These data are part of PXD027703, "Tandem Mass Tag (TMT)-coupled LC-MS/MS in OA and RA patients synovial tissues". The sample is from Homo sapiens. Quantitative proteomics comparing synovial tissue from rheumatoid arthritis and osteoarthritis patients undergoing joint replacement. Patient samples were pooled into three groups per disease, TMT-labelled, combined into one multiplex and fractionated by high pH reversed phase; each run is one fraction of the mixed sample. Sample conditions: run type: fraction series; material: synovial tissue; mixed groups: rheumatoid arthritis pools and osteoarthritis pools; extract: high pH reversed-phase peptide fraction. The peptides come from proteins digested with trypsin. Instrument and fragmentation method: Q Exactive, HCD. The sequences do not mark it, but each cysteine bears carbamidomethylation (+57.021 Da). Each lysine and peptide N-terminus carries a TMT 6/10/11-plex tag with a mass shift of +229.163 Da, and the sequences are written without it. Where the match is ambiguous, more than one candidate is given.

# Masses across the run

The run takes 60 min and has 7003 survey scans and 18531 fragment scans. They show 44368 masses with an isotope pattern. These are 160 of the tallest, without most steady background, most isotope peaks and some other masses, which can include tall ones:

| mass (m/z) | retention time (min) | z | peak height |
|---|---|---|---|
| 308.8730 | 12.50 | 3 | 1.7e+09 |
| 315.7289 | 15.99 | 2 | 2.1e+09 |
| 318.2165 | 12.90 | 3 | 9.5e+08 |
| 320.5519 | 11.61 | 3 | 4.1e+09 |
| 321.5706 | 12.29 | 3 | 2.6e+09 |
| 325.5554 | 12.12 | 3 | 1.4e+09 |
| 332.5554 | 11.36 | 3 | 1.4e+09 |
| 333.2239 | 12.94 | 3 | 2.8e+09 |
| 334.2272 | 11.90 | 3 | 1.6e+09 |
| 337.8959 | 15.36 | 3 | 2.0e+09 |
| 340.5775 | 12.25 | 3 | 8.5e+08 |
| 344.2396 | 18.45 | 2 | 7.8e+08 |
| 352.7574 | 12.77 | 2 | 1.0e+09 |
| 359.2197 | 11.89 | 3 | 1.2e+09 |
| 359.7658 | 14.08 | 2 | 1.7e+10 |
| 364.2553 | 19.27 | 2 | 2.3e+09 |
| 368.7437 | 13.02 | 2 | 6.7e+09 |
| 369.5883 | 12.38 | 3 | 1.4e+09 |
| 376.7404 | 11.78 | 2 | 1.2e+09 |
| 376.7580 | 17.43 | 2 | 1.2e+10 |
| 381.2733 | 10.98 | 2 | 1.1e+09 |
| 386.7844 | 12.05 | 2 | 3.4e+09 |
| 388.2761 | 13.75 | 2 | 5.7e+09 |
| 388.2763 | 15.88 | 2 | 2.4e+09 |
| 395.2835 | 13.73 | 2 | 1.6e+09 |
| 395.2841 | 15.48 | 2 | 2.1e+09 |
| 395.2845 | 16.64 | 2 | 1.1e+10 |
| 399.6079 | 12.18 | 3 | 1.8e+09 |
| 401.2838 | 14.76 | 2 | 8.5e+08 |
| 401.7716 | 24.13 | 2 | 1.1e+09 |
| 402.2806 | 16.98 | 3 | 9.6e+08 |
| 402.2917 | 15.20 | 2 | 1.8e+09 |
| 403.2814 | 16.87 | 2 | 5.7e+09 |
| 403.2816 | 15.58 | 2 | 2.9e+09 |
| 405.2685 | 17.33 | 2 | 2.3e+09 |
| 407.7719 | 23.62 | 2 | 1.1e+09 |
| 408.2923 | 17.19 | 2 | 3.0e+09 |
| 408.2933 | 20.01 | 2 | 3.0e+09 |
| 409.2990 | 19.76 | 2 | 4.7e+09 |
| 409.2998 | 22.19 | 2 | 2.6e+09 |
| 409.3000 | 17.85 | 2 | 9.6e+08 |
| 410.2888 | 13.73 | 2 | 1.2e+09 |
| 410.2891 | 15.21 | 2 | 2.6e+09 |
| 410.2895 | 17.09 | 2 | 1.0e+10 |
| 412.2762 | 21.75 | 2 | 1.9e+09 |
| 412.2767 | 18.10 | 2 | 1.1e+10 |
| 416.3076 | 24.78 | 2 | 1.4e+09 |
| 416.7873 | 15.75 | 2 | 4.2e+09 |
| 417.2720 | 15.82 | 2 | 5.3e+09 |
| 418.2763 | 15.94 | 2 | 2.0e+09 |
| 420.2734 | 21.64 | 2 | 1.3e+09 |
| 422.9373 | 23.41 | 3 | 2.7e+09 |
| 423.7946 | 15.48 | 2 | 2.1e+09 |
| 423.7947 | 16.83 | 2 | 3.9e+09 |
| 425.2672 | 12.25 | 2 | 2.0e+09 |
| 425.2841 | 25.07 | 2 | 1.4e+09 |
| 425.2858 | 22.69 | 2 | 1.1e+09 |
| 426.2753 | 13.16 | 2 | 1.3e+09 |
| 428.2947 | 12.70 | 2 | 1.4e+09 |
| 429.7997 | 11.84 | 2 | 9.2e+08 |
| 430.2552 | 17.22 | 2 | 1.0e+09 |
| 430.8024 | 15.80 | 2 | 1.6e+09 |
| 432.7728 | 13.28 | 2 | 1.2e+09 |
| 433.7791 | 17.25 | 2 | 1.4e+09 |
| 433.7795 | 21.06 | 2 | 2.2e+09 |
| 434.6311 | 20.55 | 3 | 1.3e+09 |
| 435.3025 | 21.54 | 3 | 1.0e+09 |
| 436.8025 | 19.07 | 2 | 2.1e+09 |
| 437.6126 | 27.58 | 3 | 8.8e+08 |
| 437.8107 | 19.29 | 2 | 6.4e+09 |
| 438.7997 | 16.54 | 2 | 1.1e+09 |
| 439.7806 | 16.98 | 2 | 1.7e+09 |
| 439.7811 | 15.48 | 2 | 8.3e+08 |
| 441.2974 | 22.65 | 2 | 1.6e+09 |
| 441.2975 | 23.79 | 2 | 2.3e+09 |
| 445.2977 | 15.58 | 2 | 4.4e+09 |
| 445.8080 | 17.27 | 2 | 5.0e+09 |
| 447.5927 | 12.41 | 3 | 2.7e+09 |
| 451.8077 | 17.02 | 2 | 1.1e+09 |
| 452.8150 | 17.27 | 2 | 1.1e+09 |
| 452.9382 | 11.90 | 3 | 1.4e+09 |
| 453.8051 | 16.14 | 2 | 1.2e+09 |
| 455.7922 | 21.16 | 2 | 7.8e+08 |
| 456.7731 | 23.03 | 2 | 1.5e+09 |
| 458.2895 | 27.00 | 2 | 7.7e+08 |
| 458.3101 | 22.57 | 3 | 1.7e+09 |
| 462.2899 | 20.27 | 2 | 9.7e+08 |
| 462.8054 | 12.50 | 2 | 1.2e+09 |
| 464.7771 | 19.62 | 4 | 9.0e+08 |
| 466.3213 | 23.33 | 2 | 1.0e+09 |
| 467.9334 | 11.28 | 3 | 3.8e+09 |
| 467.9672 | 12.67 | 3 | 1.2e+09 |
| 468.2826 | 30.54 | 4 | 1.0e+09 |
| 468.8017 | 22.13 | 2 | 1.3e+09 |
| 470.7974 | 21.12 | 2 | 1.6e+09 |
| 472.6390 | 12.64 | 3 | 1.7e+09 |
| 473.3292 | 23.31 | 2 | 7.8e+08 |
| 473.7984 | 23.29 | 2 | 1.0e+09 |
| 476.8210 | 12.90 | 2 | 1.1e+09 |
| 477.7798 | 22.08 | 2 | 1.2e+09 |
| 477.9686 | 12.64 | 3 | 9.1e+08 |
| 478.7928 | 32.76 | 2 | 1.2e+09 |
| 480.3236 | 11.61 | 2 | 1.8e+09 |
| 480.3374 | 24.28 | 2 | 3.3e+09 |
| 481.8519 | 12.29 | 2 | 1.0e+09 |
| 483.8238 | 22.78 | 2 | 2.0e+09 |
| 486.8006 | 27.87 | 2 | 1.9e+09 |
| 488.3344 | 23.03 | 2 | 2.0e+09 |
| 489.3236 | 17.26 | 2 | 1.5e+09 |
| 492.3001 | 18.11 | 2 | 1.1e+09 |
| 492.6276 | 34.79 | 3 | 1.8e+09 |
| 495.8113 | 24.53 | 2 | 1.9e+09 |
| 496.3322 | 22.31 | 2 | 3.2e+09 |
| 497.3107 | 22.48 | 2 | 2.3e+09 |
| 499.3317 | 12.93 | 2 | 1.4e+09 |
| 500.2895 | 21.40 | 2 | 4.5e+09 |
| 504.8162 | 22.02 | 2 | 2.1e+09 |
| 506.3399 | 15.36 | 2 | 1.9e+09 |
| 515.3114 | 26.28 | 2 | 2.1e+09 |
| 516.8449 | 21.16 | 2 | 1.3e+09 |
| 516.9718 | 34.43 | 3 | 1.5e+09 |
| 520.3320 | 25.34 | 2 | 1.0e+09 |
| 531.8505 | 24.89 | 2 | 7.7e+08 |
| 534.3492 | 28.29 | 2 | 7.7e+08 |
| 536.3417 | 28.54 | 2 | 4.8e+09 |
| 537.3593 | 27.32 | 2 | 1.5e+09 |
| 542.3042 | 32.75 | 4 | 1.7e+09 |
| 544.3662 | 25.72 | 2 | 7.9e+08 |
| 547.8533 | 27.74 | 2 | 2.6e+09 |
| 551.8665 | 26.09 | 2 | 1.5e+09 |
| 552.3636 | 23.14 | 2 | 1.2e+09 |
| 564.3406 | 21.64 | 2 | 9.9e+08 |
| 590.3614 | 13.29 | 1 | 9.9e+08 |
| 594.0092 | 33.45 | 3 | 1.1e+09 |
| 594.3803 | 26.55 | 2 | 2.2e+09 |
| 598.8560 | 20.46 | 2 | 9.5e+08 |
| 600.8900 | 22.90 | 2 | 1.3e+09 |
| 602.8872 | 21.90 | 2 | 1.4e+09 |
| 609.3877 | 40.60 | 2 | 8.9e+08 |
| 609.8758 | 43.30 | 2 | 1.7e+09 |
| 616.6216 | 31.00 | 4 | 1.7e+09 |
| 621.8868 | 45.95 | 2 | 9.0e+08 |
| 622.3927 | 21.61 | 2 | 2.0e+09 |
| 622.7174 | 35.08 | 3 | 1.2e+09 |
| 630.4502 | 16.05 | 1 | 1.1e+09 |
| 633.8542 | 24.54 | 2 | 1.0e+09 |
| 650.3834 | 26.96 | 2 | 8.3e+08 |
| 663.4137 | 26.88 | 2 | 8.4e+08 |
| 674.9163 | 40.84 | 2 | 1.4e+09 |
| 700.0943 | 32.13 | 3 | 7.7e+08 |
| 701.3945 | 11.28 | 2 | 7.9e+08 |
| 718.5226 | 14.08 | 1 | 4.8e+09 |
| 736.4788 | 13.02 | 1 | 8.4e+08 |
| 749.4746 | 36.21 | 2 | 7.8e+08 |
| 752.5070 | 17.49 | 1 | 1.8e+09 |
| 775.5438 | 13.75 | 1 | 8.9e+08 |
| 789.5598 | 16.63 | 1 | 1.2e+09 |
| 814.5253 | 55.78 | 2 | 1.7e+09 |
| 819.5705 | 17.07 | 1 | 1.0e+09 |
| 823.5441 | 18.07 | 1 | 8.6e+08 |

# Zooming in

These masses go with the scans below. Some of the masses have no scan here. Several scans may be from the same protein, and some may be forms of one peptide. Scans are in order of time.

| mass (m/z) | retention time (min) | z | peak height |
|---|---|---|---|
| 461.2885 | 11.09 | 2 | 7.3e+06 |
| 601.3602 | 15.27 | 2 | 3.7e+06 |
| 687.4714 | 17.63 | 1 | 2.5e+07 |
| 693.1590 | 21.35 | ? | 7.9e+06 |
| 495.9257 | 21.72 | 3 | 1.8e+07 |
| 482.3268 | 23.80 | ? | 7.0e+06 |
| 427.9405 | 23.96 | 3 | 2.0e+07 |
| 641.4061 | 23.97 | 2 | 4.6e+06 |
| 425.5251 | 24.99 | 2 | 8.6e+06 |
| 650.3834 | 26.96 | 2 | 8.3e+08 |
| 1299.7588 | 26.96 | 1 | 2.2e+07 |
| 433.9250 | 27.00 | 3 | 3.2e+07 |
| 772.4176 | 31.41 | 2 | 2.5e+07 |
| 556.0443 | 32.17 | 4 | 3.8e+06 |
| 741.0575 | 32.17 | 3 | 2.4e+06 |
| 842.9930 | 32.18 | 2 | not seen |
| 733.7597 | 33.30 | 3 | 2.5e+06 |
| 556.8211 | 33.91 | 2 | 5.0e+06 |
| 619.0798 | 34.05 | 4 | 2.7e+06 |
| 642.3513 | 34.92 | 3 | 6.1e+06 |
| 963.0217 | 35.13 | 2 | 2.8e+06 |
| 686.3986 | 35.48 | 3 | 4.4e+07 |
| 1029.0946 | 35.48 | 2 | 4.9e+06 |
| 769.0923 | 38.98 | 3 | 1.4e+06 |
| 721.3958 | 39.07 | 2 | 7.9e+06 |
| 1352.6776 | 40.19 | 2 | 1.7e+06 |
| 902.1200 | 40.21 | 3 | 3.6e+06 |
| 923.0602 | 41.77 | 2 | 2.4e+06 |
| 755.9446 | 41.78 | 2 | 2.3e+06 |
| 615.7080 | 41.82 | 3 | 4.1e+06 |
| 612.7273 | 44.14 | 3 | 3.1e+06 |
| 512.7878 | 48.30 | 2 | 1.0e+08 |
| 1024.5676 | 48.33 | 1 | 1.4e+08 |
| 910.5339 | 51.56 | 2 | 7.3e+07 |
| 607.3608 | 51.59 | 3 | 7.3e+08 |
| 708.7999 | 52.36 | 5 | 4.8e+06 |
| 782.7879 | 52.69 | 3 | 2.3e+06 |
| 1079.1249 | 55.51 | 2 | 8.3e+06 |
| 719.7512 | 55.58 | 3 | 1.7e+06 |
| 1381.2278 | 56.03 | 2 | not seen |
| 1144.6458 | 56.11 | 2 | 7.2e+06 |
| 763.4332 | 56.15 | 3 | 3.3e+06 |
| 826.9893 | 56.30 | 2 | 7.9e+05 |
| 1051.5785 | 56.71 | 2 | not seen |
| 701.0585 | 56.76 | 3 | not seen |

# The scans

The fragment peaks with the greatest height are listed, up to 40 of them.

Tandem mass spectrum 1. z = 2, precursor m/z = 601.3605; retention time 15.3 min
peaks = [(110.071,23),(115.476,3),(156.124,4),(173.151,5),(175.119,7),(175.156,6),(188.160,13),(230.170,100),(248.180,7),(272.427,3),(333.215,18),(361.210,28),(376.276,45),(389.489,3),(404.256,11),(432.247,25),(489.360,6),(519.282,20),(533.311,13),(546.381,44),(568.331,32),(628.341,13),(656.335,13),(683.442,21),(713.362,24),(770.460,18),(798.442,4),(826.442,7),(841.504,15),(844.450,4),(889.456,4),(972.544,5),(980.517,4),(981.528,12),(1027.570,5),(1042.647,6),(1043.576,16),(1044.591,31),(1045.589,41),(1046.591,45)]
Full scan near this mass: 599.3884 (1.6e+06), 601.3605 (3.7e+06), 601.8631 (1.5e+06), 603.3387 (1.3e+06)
Hits:
* MASHGIK (confident)
Interpreted peaks: 230.17 = intact tag, 376.28 = y1, 546.38 = y3, 361.21 = b1, 432.25 = b2, 713.36 = b5, 110.07 = immonium H, 683.44 = y4, 519.28 = b3, 333.22 = a1, 770.46 = y5, 841.50 = y6, 656.34 = b4, 628.34 = a4, 404.26 = a2, 826.44 = b6, 489.36 = y2

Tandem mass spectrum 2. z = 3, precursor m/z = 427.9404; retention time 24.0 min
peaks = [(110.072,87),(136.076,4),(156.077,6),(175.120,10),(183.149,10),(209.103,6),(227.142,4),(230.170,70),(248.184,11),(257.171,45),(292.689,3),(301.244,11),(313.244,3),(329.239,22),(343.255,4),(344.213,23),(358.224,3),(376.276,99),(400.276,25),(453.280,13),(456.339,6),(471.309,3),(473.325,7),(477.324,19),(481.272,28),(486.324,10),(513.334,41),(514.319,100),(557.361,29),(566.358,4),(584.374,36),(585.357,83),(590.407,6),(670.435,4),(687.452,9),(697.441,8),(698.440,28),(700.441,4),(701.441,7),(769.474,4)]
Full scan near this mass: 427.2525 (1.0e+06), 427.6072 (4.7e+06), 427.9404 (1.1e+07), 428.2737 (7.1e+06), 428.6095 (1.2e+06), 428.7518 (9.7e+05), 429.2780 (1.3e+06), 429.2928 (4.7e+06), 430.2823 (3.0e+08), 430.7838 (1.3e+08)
Hits:
* VANALAHK (confident)
Interpreted peaks: 514.32 = b3, 376.28 = y1, 110.07 = immonium H, 585.36 = b4, 230.17 = intact tag, 257.17 = y2++, 513.33 = y2, 584.37 = y3, 557.36 = a4, 698.44 = b5, 400.28 = b2, 329.24 = b1, 301.24 = a1, 486.32 = a3, 209.10 = int(AH), 769.47 = b6, 566.36 = y3-H2O, 292.69 = y3++

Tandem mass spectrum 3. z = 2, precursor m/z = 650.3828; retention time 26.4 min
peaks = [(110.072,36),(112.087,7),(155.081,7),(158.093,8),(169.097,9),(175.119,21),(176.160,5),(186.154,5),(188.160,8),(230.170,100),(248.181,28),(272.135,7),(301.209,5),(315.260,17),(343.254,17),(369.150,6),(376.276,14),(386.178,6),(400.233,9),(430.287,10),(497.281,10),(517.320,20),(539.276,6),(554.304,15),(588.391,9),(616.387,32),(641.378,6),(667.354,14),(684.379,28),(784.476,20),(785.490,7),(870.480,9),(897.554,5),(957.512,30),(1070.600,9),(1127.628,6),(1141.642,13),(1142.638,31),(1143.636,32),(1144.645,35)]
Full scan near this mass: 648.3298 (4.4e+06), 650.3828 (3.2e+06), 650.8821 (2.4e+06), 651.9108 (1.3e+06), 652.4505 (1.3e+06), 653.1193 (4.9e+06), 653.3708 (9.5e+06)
Hits:
* ISSVPAINNR (confident)
Interpreted peaks: 230.17 = intact tag, 616.39 = b4, 957.51 = y9, 684.38 = y6, 175.12 = y1, 784.48 = b6, 517.32 = b3, 315.26 = a1, 343.25 = b1, 667.35 = y6-NH3, 430.29 = b2, 588.39 = a4, 870.48 = y8, 158.09 = y1-NH3, 112.09 = immonium R-NH3, 272.14 = y2-NH3, 386.18 = y3-NH3, 641.38 = precursor-H2O++, 897.55 = b7

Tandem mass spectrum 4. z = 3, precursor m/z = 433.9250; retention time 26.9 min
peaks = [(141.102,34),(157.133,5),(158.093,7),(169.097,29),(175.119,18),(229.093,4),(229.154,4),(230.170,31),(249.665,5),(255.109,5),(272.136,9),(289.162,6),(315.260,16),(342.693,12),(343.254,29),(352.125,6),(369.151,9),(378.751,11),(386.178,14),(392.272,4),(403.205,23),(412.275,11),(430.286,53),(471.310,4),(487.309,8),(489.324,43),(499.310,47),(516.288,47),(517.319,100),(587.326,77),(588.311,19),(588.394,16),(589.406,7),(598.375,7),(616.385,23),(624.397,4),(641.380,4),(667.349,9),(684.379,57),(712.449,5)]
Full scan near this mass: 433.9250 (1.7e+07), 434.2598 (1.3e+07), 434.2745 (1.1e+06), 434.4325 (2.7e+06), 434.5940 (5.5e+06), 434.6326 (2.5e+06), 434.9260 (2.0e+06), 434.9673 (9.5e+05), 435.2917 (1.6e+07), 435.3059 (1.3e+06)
Same neutral mass as scan 3, in a different charge state. Recurring here: that scan's b1, b2, b3, b4, y1 and y6.
Hits:
* ISSVPAINNR (confident)
Interpreted peaks: 517.32 = b3, 587.33 = y5, 684.38 = y6, 430.29 = b2, 516.29 = y4, 499.31 = b3-H2O, 489.32 = a3, 141.10 = int(PA-CO), 230.17 = intact tag, 169.10 = int(PA), 343.25 = b1, 403.21 = y3, 616.39 = b4, 175.12 = y1, 315.26 = a1, 588.39 = a4, 386.18 = y3-NH3, 342.69 = y6++, 412.28 = b2-H2O, 272.14 = y2-NH3, 667.35 = y6-NH3, 598.38 = b4-H2O, 158.09 = y1-NH3, 289.16 = y2, 229.09 = int(NN)

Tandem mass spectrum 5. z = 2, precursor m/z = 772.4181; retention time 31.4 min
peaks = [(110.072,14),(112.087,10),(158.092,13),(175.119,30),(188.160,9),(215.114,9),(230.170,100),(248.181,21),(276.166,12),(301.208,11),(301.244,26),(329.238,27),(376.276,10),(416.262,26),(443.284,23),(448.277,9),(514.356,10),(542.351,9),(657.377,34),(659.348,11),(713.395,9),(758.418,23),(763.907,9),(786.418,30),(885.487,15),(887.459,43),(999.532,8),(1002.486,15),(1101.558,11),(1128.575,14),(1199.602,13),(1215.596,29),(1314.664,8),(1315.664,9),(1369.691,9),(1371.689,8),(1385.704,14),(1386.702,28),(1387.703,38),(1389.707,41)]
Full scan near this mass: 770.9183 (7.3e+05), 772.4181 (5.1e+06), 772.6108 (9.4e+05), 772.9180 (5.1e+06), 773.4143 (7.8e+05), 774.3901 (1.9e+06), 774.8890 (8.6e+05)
Hits:
* VNVDEVGGEALGR (confident)
Interpreted peaks: 230.17 = intact tag, 887.46 = y9, 657.38 = b4, 175.12 = y1, 786.42 = b5, 1215.60 = y12, 329.24 = b1, 301.24 = a1, 416.26 = y4, 443.28 = b2, 758.42 = y8, 885.49 = b6, 1002.49 = y10, 1128.58 = b9, 1199.60 = b10, 158.09 = y1-NH3, 1101.56 = y11, 659.35 = y7, 112.09 = immonium R-NH3, 514.36 = a3, 763.91 = precursor-NH3++, 542.35 = b3, 215.11 = y2-NH3, 999.53 = b8

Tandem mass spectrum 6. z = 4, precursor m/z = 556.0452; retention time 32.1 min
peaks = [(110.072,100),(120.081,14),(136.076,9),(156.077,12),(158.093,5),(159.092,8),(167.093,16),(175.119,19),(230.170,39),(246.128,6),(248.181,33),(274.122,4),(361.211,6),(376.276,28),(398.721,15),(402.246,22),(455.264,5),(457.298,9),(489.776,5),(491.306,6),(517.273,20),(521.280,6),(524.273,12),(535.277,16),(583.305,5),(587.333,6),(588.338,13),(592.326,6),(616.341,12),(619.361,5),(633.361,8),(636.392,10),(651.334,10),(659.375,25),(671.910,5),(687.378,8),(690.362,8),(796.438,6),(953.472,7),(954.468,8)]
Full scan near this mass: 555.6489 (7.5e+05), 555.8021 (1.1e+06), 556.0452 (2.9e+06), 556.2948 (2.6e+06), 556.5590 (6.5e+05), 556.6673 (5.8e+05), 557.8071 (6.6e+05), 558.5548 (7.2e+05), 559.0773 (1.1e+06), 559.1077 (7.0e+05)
Hits:
* INMAHLCIAGSHAVN(deam)GVAR (confident)
Interpreted peaks: 110.07 = immonium H, 230.17 = intact tag, 659.38 = b4, 402.25 = y4, 517.27 = y5, 175.12 = y1, 535.28 = b7++, 398.72 = b5++, 588.34 = b3, 616.34 = y6, 457.30 = b2, 690.36 = b11-H2O++, 687.38 = y7, 796.44 = b5, 246.13 = int(LC-CO), 158.09 = y1-NH3, 455.26 = b6++, 583.31 = b8-NH3++, 274.12 = int(LC)

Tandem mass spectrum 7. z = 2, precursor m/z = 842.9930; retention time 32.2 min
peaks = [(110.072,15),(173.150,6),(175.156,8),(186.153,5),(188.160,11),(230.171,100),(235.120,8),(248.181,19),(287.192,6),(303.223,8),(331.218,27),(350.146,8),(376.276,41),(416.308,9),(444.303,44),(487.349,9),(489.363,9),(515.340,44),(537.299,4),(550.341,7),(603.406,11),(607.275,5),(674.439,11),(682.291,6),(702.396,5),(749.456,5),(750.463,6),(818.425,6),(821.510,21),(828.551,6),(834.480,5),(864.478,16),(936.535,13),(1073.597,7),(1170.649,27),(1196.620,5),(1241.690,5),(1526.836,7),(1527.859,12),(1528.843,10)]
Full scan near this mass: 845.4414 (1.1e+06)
Hits:
* TLAPHDFANIK (confident)
Interpreted peaks: 230.17 = intact tag, 444.30 = b2, 515.34 = b3, 376.28 = y1, 1170.65 = y8, 331.22 = b1, 821.51 = y5, 864.48 = b6, 110.07 = immonium H, 936.54 = y6, 603.41 = y3, 674.44 = y4, 416.31 = a2, 489.36 = y2, 487.35 = a3, 235.12 = int(PH), 303.22 = a1, 350.15 = int(PHD), 1073.60 = y7, 682.29 = int(PHDFAN), 1241.69 = y9, 834.48 = precursor-NH3++, 1196.62 = b9, 749.46 = b5, 537.30 = y7++

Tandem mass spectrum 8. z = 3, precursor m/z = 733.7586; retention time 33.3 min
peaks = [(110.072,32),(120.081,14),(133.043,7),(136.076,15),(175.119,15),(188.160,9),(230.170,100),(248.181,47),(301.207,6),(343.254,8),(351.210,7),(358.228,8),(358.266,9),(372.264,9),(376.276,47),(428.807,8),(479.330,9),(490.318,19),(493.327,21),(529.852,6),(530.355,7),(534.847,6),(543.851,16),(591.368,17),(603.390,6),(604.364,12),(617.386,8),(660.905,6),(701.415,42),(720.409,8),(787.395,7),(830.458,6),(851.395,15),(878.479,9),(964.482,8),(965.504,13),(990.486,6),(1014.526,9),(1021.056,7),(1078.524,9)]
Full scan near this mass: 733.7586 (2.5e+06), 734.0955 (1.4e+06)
Hits: unidentified

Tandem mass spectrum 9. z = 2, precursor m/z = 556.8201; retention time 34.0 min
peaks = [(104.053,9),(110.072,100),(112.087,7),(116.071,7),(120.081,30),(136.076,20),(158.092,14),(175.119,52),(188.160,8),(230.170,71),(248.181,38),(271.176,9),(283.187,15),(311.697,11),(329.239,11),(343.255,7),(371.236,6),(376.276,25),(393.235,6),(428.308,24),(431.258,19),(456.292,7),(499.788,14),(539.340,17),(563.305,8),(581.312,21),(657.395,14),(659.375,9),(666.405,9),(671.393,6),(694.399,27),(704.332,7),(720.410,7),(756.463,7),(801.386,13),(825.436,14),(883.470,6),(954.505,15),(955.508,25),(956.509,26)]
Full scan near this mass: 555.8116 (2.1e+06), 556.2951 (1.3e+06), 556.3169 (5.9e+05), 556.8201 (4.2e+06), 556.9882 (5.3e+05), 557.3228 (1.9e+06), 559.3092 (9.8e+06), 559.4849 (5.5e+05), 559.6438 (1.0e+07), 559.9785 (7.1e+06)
Hits:
* YTSLMLR (confident)
Interpreted peaks: 230.17 = intact tag, 175.12 = y1, 694.40 = b4, 581.31 = b3, 136.08 = immonium Y, 158.09 = y1-NH3, 825.44 = b5, 104.05 = immonium M, 271.18 = y2-NH3, 666.41 = a4, 563.31 = b3-H2O, 720.41 = y6, 112.09 = immonium R-NH3, 393.24 = b1

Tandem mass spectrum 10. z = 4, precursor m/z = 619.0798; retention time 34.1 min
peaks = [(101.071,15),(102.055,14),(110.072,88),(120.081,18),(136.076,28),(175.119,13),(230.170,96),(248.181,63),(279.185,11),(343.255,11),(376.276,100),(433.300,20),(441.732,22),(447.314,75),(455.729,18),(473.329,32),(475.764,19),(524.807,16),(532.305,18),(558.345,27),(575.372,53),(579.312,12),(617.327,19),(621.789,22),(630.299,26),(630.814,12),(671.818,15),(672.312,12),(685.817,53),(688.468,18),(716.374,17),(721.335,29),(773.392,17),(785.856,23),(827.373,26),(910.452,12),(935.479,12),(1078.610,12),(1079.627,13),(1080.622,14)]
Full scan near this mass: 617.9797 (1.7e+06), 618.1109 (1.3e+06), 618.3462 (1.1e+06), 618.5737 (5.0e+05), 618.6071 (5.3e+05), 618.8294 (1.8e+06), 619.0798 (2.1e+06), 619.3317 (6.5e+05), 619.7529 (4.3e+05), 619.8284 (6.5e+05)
Hits:
* WYHGHMSGGQAETLLQAK as its M+1 isotope (confident)
Interpreted peaks: 376.28 = y1, 230.17 = intact tag, 110.07 = immonium H, 447.31 = y2, 575.37 = y3, 685.82 = b10++, 721.34 = b11++, 136.08 = immonium Y, 558.35 = y3-NH3, 827.37 = b13-H2O++, 785.86 = b12++, 621.79 = b9++, 455.73 = b5++, 716.37 = b3, 773.39 = b4, 101.07 = immonium Q, 102.06 = immonium E, 579.31 = b2, 910.45 = b5

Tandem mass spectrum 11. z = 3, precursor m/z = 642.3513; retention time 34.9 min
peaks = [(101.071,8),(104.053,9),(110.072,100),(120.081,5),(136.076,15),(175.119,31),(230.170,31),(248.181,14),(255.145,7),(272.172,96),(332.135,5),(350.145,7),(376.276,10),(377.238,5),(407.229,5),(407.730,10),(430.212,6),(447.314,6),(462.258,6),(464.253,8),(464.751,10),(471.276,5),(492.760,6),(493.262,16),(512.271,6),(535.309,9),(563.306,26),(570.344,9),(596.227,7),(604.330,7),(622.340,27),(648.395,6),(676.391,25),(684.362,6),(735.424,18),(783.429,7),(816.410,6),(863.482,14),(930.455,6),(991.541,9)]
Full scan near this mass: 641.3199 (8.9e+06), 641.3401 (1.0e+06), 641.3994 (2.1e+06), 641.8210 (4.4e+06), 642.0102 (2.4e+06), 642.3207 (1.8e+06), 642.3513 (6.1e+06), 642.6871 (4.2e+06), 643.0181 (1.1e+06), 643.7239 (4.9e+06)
Hits:
* FTGSLQQLTVHPDPR (confident)
Interpreted peaks: 110.07 = immonium H, 272.17 = y2, 175.12 = y1, 230.17 = intact tag, 622.34 = b4, 735.42 = b5, 863.48 = b6, 535.31 = b3, 991.54 = b7, 101.07 = immonium Q, 464.25 = y12+++, 604.33 = b4-H2O, 255.15 = y2-NH3, 350.15 = int(HPD), 120.08 = immonium F, 377.24 = b1

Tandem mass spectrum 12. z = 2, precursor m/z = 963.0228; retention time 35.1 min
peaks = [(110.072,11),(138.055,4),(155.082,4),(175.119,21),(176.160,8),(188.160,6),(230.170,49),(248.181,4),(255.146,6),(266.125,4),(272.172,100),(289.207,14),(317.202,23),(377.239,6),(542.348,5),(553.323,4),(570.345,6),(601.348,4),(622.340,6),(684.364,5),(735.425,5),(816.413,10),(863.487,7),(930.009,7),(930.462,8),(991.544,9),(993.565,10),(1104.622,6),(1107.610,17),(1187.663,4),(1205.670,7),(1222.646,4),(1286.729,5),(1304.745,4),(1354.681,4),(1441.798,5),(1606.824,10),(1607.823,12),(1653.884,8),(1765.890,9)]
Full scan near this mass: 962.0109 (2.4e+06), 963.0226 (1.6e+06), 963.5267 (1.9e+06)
The same neutral mass as scan 11, at another charge and at about the same time. Shared peaks include that scan's b1, b4, b5, b6, b7, y1 and y2.
Hits:
* FTGSLQQLTVHPDPR (confident)
Interpreted peaks: 272.17 = y2, 230.17 = intact tag, 175.12 = y1, 110.07 = immonium H, 991.54 = b7, 1653.88 = b13, 1205.67 = b9, 863.49 = b6, 377.24 = b1, 255.15 = y2-NH3, 1104.62 = b8, 622.34 = b4, 735.43 = b5, 1286.73 = b10-H2O, 1441.80 = b11, 1304.75 = b10, 1187.66 = b9-H2O

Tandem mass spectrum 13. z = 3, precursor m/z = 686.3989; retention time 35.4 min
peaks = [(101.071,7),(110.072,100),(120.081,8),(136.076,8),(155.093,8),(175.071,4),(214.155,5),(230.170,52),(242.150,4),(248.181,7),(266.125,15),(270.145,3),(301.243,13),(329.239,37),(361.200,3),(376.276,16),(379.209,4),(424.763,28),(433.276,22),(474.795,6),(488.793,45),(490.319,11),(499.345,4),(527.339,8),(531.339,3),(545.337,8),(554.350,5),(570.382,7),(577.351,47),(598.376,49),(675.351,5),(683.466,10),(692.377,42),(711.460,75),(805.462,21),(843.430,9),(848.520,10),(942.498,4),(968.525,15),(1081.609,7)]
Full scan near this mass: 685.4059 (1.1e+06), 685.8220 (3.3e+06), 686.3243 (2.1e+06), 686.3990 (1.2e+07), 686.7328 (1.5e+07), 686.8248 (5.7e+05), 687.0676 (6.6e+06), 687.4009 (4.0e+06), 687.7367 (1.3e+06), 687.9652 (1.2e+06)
Hits:
* VPTAIHQLYLDSNK (confident)
Interpreted peaks: 110.07 = immonium H, 711.46 = b5, 230.17 = intact tag, 598.38 = b4, 577.35 = y3, 488.79 = b7++, 692.38 = y4, 329.24 = b1, 424.76 = b6++, 805.46 = y5, 376.28 = y1, 968.53 = y6, 266.13 = int(HQ), 301.24 = a1, 490.32 = y2, 848.52 = b6, 683.47 = a5, 136.08 = immonium Y, 545.34 = b8++, 527.34 = b3, 1081.61 = y7, 570.38 = a4, 101.07 = immonium Q, 214.16 = int(QL-CO), 675.35 = y4-NH3, 379.21 = int(IHQ), 499.35 = a3, 242.15 = int(QL), 270.15 = int(PTA)

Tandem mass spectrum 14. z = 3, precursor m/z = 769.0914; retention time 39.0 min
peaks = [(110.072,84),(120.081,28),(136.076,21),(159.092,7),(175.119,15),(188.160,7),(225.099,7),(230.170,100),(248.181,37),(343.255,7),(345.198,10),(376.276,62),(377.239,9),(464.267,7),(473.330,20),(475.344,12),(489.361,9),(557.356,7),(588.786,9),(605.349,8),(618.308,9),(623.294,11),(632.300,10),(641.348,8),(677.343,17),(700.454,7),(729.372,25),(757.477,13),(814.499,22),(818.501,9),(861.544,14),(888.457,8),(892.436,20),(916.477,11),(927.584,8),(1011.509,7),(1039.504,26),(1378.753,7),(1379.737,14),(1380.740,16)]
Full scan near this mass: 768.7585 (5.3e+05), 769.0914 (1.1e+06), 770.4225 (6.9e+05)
Hits: no peptide assigned

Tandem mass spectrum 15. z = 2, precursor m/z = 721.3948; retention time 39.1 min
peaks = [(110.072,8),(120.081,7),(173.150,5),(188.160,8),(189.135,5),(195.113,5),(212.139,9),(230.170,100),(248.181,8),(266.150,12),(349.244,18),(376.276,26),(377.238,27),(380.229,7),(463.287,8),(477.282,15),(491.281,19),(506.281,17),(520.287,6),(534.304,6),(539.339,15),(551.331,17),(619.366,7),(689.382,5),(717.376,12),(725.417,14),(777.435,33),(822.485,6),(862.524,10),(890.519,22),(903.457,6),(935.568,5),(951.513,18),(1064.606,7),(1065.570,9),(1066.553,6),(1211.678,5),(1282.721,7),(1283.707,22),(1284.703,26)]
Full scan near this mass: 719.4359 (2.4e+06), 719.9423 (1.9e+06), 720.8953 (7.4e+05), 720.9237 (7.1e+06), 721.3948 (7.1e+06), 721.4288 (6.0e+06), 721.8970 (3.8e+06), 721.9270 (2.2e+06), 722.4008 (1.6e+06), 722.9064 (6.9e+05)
Hits:
* FNPEWYK (probable)
Interpreted peaks: 230.17 = intact tag, 377.24 = b1, 376.28 = y1, 491.28 = b2, 349.24 = a1, 951.51 = y5, 539.34 = y2, 725.42 = y3, 717.38 = b4, 463.29 = a2, 120.08 = immonium F, 903.46 = b5, 689.38 = a4

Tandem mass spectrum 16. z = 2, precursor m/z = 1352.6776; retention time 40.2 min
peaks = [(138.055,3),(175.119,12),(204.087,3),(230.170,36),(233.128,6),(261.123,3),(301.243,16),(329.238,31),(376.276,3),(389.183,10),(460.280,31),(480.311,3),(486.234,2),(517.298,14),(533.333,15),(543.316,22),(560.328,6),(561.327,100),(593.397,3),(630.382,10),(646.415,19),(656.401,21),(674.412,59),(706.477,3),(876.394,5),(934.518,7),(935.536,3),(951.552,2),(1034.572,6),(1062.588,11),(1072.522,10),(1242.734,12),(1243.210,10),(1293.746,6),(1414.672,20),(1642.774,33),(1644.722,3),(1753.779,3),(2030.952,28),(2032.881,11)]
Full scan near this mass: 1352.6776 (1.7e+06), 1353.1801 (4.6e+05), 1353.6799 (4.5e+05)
Hits:
* VMTIPYQPMPASSPVICAGGQDR (probable)
Interpreted peaks: 561.33 = b3, 674.41 = b4, 230.17 = intact tag, 1642.77 = y16, 460.28 = b2, 329.24 = b1, 2030.95 = y19, 543.32 = b3-H2O, 656.40 = b4-H2O, 1414.67 = y14, 646.42 = a4, 301.24 = a1, 533.33 = a3, 175.12 = y1, 1062.59 = b7, 389.18 = int(PYQ), 1072.52 = y10, 233.13 = int(PY-CO), 876.39 = y8, 261.12 = int(PY), 486.23 = int(PYQP)

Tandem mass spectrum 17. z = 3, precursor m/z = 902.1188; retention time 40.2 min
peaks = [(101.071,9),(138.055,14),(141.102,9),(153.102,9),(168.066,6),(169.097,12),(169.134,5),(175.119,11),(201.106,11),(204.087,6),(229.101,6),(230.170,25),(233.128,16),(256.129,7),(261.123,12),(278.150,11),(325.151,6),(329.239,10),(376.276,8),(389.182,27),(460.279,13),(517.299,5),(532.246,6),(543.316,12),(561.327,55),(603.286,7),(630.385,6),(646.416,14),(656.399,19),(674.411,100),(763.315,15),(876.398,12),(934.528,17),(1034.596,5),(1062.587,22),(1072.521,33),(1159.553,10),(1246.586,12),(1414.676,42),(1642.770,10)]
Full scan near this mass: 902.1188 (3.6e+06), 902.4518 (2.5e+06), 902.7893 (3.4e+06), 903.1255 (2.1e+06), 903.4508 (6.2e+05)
The same neutral mass as scan 16, at another charge and at about the same time. The peaks in common include scan 16's b3, b4, b7, y1, y8, y10, y14 and y16.
Hits:
* VMTIPYQPMPASSPVICAGGQDR (confident)
Interpreted peaks: 674.41 = b4, 561.33 = b3, 1414.68 = y14, 1072.52 = y10, 389.18 = int(PYQ), 230.17 = intact tag, 1062.59 = b7, 656.40 = b4-H2O, 934.53 = b6, 233.13 = int(PY-CO), 763.32 = y7, 646.42 = a4, 460.28 = b2, 261.12 = int(PY), 169.10 = int(PA), 876.40 = y8, 1246.59 = y12, 543.32 = b3-H2O, 175.12 = y1, 201.11 = int(PM-CO), 329.24 = b1, 1159.55 = y11, 1642.77 = y16, 101.07 = immonium Q, 141.10 = int(PA-CO), 256.13 = int(PAS), 603.29 = y6, 532.25 = y5, 229.10 = int(PM), 1034.60 = a7

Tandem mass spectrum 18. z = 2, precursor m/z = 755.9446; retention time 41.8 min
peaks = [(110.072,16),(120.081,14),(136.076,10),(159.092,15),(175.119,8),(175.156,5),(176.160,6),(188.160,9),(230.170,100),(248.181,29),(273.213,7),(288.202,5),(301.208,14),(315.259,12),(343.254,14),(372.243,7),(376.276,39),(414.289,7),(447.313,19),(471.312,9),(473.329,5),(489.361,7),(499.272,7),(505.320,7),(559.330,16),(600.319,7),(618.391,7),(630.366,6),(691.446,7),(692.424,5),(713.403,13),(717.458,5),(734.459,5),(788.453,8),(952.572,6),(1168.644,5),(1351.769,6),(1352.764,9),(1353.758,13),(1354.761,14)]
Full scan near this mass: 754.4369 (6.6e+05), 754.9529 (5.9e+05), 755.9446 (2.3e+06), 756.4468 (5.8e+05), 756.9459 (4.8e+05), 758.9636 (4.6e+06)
Hits:
* ITDAFSSLAK (probable)
Interpreted peaks: 230.17 = intact tag, 376.28 = y1, 447.31 = y2, 559.33 = b3, 343.25 = b1, 120.08 = immonium F, 315.26 = a1, 630.37 = b4, 952.57 = y7, 734.46 = y5, 1168.64 = y9

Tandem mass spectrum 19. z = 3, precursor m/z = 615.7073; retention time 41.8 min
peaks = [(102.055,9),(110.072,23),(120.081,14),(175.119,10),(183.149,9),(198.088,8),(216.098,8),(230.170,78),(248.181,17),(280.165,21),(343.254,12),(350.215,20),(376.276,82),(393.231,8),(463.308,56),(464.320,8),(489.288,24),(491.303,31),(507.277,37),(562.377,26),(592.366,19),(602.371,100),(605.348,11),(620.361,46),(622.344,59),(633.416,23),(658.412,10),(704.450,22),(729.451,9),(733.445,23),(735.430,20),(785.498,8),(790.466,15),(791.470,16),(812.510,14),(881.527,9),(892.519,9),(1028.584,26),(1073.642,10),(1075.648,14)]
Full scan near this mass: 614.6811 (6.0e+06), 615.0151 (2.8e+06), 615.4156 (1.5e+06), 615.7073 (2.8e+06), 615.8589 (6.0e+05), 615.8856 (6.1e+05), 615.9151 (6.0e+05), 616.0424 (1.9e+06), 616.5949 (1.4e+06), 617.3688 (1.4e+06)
Hits:
* TSALPISEIAAVSK (confident)
Interpreted peaks: 602.37 = b4, 376.28 = y1, 230.17 = intact tag, 463.31 = y2, 562.38 = y3, 1028.58 = b8, 489.29 = b3, 633.42 = y4, 704.45 = y5, 812.51 = b6, 881.53 = b7-H2O, 102.06 = immonium E

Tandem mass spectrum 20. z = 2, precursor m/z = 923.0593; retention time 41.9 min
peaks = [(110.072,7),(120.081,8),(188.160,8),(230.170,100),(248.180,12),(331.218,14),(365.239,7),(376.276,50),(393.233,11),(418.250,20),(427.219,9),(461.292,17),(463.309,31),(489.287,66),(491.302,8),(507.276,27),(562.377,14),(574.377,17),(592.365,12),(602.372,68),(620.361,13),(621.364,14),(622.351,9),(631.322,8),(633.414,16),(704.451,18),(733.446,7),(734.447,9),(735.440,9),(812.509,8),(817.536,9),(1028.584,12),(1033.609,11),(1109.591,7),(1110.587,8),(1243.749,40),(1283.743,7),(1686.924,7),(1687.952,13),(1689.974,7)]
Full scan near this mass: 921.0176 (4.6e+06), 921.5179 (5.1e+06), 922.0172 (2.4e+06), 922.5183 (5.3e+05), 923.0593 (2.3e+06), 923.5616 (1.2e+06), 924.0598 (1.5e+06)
Same neutral mass as scan 19, in a different charge state and at about the same time. Recurring here: scan 19's b4, b6, b8, y1, y2, y3, y4 and y5.
Hits:
* TSALPISEIAAVSK (confident)
Interpreted peaks: 230.17 = intact tag, 602.37 = b4, 489.29 = b3, 376.28 = y1, 1243.75 = y10, 463.31 = y2, 418.25 = b2, 704.45 = y5, 574.38 = a4, 461.29 = a3, 633.41 = y4, 562.38 = y3, 331.22 = b1, 1028.58 = b8, 1033.61 = y8, 817.54 = y6, 427.22 = int(PISE), 812.51 = b6, 1283.74 = b11

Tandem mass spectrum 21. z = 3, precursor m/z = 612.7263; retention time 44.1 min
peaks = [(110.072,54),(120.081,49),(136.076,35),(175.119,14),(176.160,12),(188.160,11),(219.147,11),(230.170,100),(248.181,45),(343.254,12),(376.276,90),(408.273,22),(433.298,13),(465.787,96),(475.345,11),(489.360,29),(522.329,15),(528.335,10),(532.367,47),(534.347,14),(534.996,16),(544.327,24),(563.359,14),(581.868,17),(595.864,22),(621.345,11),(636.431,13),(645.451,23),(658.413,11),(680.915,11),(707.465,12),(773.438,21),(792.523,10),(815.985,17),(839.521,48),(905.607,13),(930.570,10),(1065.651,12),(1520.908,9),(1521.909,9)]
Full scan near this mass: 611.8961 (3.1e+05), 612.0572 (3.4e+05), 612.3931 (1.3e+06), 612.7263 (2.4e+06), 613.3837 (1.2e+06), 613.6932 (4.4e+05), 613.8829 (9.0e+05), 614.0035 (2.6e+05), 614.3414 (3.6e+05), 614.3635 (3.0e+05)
Hits:
* LKDDLFLGVK as its M+1 isotope (confident)
Interpreted peaks: 230.17 = intact tag, 465.79 = b4++, 376.28 = y1, 120.08 = immonium F, 532.37 = y3, 645.45 = y4, 408.27 = b3++, 595.86 = b6++, 522.33 = b5++, 905.61 = y6, 343.25 = b1, 475.35 = y2, 680.92 = b8++, 792.52 = y5, 930.57 = b4

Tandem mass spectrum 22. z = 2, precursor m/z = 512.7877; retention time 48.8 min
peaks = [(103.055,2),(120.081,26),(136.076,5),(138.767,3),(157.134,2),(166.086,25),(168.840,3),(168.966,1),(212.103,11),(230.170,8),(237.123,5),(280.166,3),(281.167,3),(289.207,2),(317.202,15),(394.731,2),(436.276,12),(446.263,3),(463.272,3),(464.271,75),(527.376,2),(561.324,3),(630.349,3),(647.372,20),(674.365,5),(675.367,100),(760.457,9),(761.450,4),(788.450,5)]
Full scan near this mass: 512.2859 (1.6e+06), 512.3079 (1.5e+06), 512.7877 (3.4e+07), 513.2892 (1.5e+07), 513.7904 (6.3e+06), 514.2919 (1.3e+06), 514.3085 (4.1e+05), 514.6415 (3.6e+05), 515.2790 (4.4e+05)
Hits:
* SFPNLAF (confident)
Interpreted peaks: 675.37 = b4, 464.27 = b2, 120.08 = immonium F, 166.09 = y1, 647.37 = a4, 317.20 = b1, 436.28 = a2, 212.10 = int(PN), 760.46 = a5, 230.17 = intact tag, 788.45 = b5, 237.12 = y2, 446.26 = b2-H2O, 561.32 = b3, 289.21 = a1

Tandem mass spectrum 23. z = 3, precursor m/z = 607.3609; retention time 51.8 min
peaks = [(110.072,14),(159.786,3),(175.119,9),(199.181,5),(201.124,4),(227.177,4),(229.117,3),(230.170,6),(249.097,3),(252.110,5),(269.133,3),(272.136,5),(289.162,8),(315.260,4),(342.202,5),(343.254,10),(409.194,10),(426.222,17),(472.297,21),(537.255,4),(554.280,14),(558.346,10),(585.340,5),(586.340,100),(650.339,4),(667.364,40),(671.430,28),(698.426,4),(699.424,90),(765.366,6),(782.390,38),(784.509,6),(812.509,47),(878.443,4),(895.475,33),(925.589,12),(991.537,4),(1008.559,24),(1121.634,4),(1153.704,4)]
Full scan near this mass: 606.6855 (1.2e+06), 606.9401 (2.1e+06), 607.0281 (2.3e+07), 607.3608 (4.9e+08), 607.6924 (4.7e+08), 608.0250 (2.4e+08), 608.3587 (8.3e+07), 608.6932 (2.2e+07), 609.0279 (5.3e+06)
Hits:
* LENLLLLDLQHNR (confident)
Interpreted peaks: 586.34 = b3, 699.42 = b4, 812.51 = b5, 667.36 = y5, 782.39 = y6, 895.48 = y7, 671.43 = a4, 1008.56 = y8, 472.30 = b2, 426.22 = y3, 110.07 = immonium H, 554.28 = y4, 925.59 = b6, 343.25 = b1, 558.35 = a3, 409.19 = y3-NH3, 175.12 = y1, 289.16 = y2, 765.37 = y6-NH3, 230.17 = intact tag, 784.51 = a5, 199.18 = int(LL-CO), 342.20 = int(LLD), 272.14 = y2-NH3, 252.11 = int(HN), 537.26 = y4-NH3, 650.34 = y5-NH3, 201.12 = int(LD-CO), 1153.70 = b8, 991.54 = y8-NH3, 315.26 = a1, 878.44 = y7-NH3, 227.18 = int(LL), 1121.63 = y9, 269.13 = y4-NH3++, 229.12 = int(LD)

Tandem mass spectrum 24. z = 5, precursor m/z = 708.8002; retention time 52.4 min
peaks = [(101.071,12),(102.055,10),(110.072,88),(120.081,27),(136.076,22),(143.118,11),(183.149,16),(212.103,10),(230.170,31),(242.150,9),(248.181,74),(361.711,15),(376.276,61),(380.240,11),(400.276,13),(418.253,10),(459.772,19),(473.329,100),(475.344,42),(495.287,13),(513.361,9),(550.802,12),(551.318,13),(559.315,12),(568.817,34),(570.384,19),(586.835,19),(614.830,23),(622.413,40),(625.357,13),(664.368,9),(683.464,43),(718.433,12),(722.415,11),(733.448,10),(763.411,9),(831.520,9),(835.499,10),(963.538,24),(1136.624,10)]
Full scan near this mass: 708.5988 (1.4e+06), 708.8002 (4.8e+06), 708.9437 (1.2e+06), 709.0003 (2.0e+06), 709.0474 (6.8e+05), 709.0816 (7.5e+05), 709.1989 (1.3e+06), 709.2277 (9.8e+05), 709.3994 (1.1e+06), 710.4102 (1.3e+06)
Hits:
* HGLANLTAELLQQGANPNLQTEEALPLPK as its M+1 isotope (likely)
Interpreted peaks: 473.33 = y2, 110.07 = immonium H, 376.28 = y1, 683.46 = y4, 568.82 = b9++, 230.17 = intact tag, 459.77 = b7-H2O++, 361.71 = b5++, 625.36 = b10++, 495.29 = b8-H2O++, 101.07 = immonium Q, 722.42 = b5, 418.25 = b6++, 212.10 = int(NP), 102.06 = immonium E, 835.50 = b6, 1136.62 = b9, 242.15 = int(LQ)

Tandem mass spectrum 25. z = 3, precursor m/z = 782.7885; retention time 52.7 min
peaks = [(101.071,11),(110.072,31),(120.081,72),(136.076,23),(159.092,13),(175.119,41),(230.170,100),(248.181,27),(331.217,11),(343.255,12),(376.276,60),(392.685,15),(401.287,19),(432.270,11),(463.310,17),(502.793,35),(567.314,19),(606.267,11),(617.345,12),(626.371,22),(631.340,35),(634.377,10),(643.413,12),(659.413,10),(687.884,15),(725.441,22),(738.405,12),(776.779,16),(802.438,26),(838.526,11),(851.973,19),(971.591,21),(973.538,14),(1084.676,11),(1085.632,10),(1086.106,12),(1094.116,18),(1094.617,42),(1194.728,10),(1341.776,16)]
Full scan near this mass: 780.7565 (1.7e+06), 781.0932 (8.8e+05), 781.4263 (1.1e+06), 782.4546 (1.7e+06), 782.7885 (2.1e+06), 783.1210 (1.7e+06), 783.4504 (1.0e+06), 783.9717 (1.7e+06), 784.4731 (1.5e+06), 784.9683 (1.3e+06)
Hits:
* TNSKDEQITQVLELLR as its M+1 isotope (confident)
Interpreted peaks: 230.17 = intact tag, 175.12 = y1, 631.34 = b7++, 502.79 = b5++, 802.44 = b10++, 971.59 = y8, 851.97 = b11++, 401.29 = y3, 567.31 = b6++, 1341.78 = y11, 776.78 = precursor-NH3+++, 687.88 = b8++, 643.41 = y5, 738.41 = b9++, 101.07 = immonium Q, 331.22 = b1, 1084.68 = y9, 1194.73 = y10-H2O

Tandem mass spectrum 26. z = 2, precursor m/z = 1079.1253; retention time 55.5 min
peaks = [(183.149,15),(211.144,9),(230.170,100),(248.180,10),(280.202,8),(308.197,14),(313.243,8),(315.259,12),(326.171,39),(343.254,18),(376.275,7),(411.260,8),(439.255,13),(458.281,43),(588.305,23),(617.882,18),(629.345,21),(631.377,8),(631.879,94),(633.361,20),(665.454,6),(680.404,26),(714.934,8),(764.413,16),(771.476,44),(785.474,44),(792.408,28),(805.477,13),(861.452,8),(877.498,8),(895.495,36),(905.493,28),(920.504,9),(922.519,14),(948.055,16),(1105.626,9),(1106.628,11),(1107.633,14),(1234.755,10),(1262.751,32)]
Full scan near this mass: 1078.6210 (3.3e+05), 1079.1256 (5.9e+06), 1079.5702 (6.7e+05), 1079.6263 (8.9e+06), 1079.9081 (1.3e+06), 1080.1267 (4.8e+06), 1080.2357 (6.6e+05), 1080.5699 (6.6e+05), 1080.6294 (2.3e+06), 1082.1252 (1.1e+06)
Hits:
* LDGNYLKPPIPLDLM (confident)
Interpreted peaks: 230.17 = intact tag, 631.88 = b7++, 785.47 = b10++, 458.28 = b2, 326.17 = int(PLD), 895.50 = y8, 1262.75 = b7, 792.41 = b5, 905.49 = b6, 680.40 = b8++, 588.31 = y5, 629.35 = b4, 633.36 = int(PPIPLD), 343.25 = b1, 948.06 = b13++, 764.41 = a5, 183.15 = int(PI-CO), 308.20 = int(PPI), 439.26 = int(IPLD), 315.26 = a1, 1234.76 = a7, 211.14 = int(PI), 877.50 = a6, 665.45 = int(LKPP)

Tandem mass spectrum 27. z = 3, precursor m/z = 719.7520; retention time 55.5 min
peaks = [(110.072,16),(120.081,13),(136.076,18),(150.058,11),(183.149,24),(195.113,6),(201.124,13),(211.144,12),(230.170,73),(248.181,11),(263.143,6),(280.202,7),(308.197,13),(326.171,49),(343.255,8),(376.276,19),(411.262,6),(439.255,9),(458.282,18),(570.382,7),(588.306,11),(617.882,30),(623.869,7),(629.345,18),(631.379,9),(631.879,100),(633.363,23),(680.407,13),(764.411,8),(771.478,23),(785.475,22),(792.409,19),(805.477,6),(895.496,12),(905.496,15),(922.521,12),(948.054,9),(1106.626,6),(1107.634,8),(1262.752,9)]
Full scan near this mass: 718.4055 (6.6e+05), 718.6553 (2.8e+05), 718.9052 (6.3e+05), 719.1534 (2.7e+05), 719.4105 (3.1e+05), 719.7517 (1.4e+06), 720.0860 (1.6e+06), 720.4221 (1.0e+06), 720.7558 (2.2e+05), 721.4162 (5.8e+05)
The same neutral mass as scan 26, at another charge and at about the same time. Recurring here: scan 26's b6, b7, b7++, b8++, b10++, b13++, y5 and y8.
Hits:
* LDGNYLKPPIPLDLM (confident)
Interpreted peaks: 631.88 = b7++, 230.17 = intact tag, 326.17 = int(PLD), 617.88 = y9-H2O++, 183.15 = int(PI-CO), 633.36 = int(PPIPLD), 785.48 = b10++, 792.41 = b5, 458.28 = b2, 136.08 = immonium Y, 629.35 = b4, 905.50 = b6, 308.20 = int(PPI), 680.41 = b8++, 211.14 = int(PI), 895.50 = y8, 588.31 = y5, 150.06 = y1, 439.26 = int(IPLD), 1262.75 = b7, 948.05 = b13++, 764.41 = a5, 343.26 = b1, 263.14 = y2, 195.11 = int(PP)

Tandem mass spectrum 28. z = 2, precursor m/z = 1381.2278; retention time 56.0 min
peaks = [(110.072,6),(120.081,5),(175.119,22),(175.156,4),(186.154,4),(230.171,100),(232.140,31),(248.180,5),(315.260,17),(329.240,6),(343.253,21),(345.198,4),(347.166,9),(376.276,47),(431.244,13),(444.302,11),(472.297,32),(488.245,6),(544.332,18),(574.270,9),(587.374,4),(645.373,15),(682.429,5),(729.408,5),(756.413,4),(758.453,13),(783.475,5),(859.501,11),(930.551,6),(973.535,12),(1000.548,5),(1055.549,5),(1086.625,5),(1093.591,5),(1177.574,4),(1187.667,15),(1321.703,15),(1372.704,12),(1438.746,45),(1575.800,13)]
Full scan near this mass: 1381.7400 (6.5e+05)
Hits:
* IEPLTFYLDPQWQLALNPSER as its M+2 isotope (probable)
Interpreted peaks: 230.17 = intact tag, 1438.75 = y12, 472.30 = b2, 175.12 = y1, 343.25 = b1, 315.26 = a1, 1321.70 = b9, 444.30 = a2, 930.55 = b6, 488.25 = y4, 682.43 = b4, 783.48 = b5, 120.08 = immonium F

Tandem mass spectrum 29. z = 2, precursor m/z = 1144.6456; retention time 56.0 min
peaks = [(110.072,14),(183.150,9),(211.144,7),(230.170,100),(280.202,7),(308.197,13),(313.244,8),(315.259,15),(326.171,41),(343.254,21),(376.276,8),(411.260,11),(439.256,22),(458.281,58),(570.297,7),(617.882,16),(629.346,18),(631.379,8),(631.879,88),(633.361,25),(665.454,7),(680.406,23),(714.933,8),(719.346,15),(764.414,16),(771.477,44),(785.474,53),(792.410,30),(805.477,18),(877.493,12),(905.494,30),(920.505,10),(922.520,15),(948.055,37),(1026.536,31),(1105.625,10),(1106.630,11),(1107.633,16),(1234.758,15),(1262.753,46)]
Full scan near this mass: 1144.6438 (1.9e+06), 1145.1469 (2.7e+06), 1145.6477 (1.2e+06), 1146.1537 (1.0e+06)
Against scan 26, this peptide measures about 131.04 Da heavier. Recurring here: scan 26's b2, b4, b5, b6, b7, b8++, b10++ and b13++. Moved by the same mass: scan 26's y5 to 719.35 (y6 here), y8 to 1026.54 (y9 here).
Hits:
* LDGNYLKPPIPLDLMM (confident)
Interpreted peaks: 230.17 = intact tag, 458.28 = b2, 785.47 = b10++, 1262.75 = b7, 326.17 = int(PLD), 948.06 = b13++, 1026.54 = y9, 905.49 = b6, 792.41 = b5, 633.36 = int(PPIPLD), 680.41 = b8++, 439.26 = int(IPLD), 343.25 = b1, 629.35 = b4, 764.41 = a5, 315.26 = a1, 719.35 = y6, 1234.76 = a7, 308.20 = int(PPI), 877.49 = a6, 183.15 = int(PI-CO), 570.30 = int(PLDLM), 211.14 = int(PI), 665.45 = int(LKPP)

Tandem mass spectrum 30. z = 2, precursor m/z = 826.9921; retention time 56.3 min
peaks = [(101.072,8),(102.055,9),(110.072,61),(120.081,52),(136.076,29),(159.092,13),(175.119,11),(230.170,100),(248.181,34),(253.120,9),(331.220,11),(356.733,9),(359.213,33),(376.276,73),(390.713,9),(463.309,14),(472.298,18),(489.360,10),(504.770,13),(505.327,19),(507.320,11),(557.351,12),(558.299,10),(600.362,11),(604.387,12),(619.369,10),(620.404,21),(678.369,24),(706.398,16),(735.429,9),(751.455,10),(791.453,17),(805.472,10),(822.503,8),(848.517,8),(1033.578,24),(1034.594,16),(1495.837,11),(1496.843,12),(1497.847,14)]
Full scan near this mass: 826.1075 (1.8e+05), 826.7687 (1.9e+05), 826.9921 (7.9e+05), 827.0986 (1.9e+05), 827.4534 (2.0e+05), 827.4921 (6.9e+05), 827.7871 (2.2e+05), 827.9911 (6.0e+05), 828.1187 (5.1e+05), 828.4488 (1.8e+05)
Hits:
* EIFSVLDLMK (confident)
Interpreted peaks: 230.17 = intact tag, 376.28 = y1, 120.08 = immonium F, 359.21 = b1, 1033.58 = b7, 620.40 = y3, 472.30 = b2, 706.40 = b4, 331.22 = a1, 507.32 = y2, 619.37 = b3, 805.47 = b5, 735.43 = y4, 102.06 = immonium E, 848.52 = y5

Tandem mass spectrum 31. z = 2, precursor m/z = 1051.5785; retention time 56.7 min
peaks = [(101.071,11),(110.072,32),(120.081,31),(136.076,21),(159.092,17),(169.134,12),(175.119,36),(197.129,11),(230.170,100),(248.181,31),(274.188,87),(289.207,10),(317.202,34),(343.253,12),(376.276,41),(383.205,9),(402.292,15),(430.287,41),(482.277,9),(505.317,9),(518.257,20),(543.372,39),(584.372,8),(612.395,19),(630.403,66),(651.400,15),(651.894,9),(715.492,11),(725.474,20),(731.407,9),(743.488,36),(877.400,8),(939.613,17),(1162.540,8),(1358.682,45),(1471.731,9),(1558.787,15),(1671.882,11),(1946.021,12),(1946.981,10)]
Hits:
* SLLSLPVWVLMDEDVR as its M+1 isotope (confident)
Interpreted peaks: 230.17 = intact tag, 274.19 = y2, 630.40 = b4, 1358.68 = y11, 430.29 = b2, 543.37 = b3, 175.12 = y1, 743.49 = b5, 317.20 = b1, 518.26 = y4, 725.47 = b5-H2O, 612.40 = b4-H2O, 939.61 = b7, 159.09 = immonium W, 402.29 = a2, 1558.79 = y13, 169.13 = int(PV-CO), 1671.88 = y14, 197.13 = int(PV), 715.49 = a5, 289.21 = a1, 482.28 = int(PVWV), 877.40 = y7

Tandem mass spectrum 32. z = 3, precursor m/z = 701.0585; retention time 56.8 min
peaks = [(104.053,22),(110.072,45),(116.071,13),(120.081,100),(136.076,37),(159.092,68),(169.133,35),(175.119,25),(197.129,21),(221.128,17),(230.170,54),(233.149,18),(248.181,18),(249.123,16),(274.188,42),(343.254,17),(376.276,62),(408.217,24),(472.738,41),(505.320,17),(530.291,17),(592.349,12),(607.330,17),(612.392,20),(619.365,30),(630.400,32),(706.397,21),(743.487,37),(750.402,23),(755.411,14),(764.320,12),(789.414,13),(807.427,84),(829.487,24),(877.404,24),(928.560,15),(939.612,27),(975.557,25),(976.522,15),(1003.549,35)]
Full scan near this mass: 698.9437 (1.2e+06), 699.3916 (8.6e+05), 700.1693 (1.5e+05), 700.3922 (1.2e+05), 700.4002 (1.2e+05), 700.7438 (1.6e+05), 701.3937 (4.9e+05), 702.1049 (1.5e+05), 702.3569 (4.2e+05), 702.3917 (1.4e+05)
Hits:
* SLLSLPVWVLMDEDVR (probable)
Interpreted peaks: 159.09 = immonium W, 230.17 = intact tag, 274.19 = y2, 743.49 = b5, 630.40 = b4, 939.61 = b7, 175.12 = y1, 877.40 = y7, 104.05 = immonium M, 612.39 = b4-H2O, 764.32 = y6

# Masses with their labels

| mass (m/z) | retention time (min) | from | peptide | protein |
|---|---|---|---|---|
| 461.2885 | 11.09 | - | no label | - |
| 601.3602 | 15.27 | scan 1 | MASHGIK | CPQ |
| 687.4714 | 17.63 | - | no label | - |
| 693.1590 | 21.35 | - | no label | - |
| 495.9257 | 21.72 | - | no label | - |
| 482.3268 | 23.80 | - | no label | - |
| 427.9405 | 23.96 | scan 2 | VANALAHK | HBB (or a close relative) |
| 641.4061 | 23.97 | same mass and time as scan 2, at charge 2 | VANALAHK | HBB (or a close relative) |
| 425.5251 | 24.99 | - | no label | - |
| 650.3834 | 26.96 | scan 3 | ISSVPAINNR | PRELP |
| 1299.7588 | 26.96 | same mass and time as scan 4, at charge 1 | ISSVPAINNR | PRELP |
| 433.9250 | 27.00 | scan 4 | ISSVPAINNR | PRELP |
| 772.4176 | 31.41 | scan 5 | VNVDEVGGEALGR | HBB (or a close relative) |
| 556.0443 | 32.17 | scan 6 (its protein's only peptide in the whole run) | INMAHLCIAGSHAVN(deam)GVAR | PYGM (rests on one peptide) |
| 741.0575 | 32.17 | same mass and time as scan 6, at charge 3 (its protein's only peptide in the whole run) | INMAHLCIAGSHAVN(deam)GVAR | PYGM (rests on one peptide) |
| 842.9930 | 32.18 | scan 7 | TLAPHDFANIK | COPB1 |
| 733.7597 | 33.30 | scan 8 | no label | - |
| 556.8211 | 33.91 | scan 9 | YTSLMLR | WDR1 |
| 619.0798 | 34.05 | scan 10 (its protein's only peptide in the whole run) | WYHGHMSGGQAETLLQAK as its M+1 isotope | PTPN6 (rests on one peptide) |
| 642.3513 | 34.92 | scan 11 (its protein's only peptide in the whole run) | FTGSLQQLTVHPDPR | COL15A1 (rests on one peptide) |
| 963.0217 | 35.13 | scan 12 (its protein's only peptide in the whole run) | FTGSLQQLTVHPDPR | COL15A1 (rests on one peptide) |
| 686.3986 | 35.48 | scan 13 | VPTAIHQLYLDSNK | PRELP |
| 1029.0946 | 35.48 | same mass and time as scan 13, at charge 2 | VPTAIHQLYLDSNK | PRELP |
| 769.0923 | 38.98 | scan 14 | no label | - |
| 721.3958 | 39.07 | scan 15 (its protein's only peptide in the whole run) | FNPEWYK | ENPP1 (rests on one peptide) |
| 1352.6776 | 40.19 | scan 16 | VMTIPYQPMPASSPVICAGGQDR | PCBP1 |
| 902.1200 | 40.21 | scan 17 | VMTIPYQPMPASSPVICAGGQDR | PCBP1 |
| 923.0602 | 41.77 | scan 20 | TSALPISEIAAVSK | HADHA |
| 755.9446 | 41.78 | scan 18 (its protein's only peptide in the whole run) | ITDAFSSLAK | VPS33B (rests on one peptide) |
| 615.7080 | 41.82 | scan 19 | TSALPISEIAAVSK | HADHA |
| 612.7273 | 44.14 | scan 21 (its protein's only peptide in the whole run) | LKDDLFLGVK as its M+1 isotope | SMYD1 (rests on one peptide) |
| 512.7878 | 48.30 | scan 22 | SFPNLAF | PRELP |
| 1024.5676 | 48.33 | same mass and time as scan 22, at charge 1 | SFPNLAF | PRELP |
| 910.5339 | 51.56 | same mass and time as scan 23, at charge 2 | LENLLLLDLQHNR | PRELP |
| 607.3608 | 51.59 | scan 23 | LENLLLLDLQHNR | PRELP |
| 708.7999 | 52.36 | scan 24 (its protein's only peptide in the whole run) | HGLANLTAELLQQGANPNLQTEEALPLPK as its M+1 isotope (uncertain) | ANKFY1, if the peptide is right (rests on one peptide) |
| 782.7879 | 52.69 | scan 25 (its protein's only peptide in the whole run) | TNSKDEQITQVLELLR as its M+1 isotope | GIMAP8 (rests on one peptide) |
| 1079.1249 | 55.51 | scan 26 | LDGNYLKPPIPLDLM | PRELP |
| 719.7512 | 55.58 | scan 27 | LDGNYLKPPIPLDLM | PRELP |
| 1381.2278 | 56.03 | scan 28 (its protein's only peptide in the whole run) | IEPLTFYLDPQWQLALNPSER as its M+2 isotope | ENPP1 (rests on one peptide) |
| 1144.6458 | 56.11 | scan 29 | LDGNYLKPPIPLDLMM | PRELP |
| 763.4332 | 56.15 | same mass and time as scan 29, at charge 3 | LDGNYLKPPIPLDLMM | PRELP |
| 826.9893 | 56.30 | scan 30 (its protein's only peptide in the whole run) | EIFSVLDLMK | TCP11L1 (rests on one peptide) |
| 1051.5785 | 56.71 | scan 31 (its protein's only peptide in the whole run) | SLLSLPVWVLMDEDVR as its M+1 isotope | NCF4 (rests on one peptide) |
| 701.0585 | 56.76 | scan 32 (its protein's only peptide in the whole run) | SLLSLPVWVLMDEDVR | NCF4 (rests on one peptide) |

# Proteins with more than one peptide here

- Scans 2 and 5: 2 peptides of Hemoglobin subunit beta (HBB, P68871). These scans cover residues 19-31 and 138-145 of its 147 residues. 1 of the peptides could also come from a close relative.
- Scans 3, 4, 13, 22, 23, 26, 27 and 29: 6 peptides of Prolargin (PRELP, P51888). These scans cover residues 194-206, 240-253, 264-270, 303-312 and 357-372 of its 382 residues.
- Scans 15 and 28: 2 peptides of Ectonucleotide pyrophosphatase/phosphodiesterase family member 1 (ENPP1, P22413). These scans cover residues 296-302 and 507-527 of its 925 residues.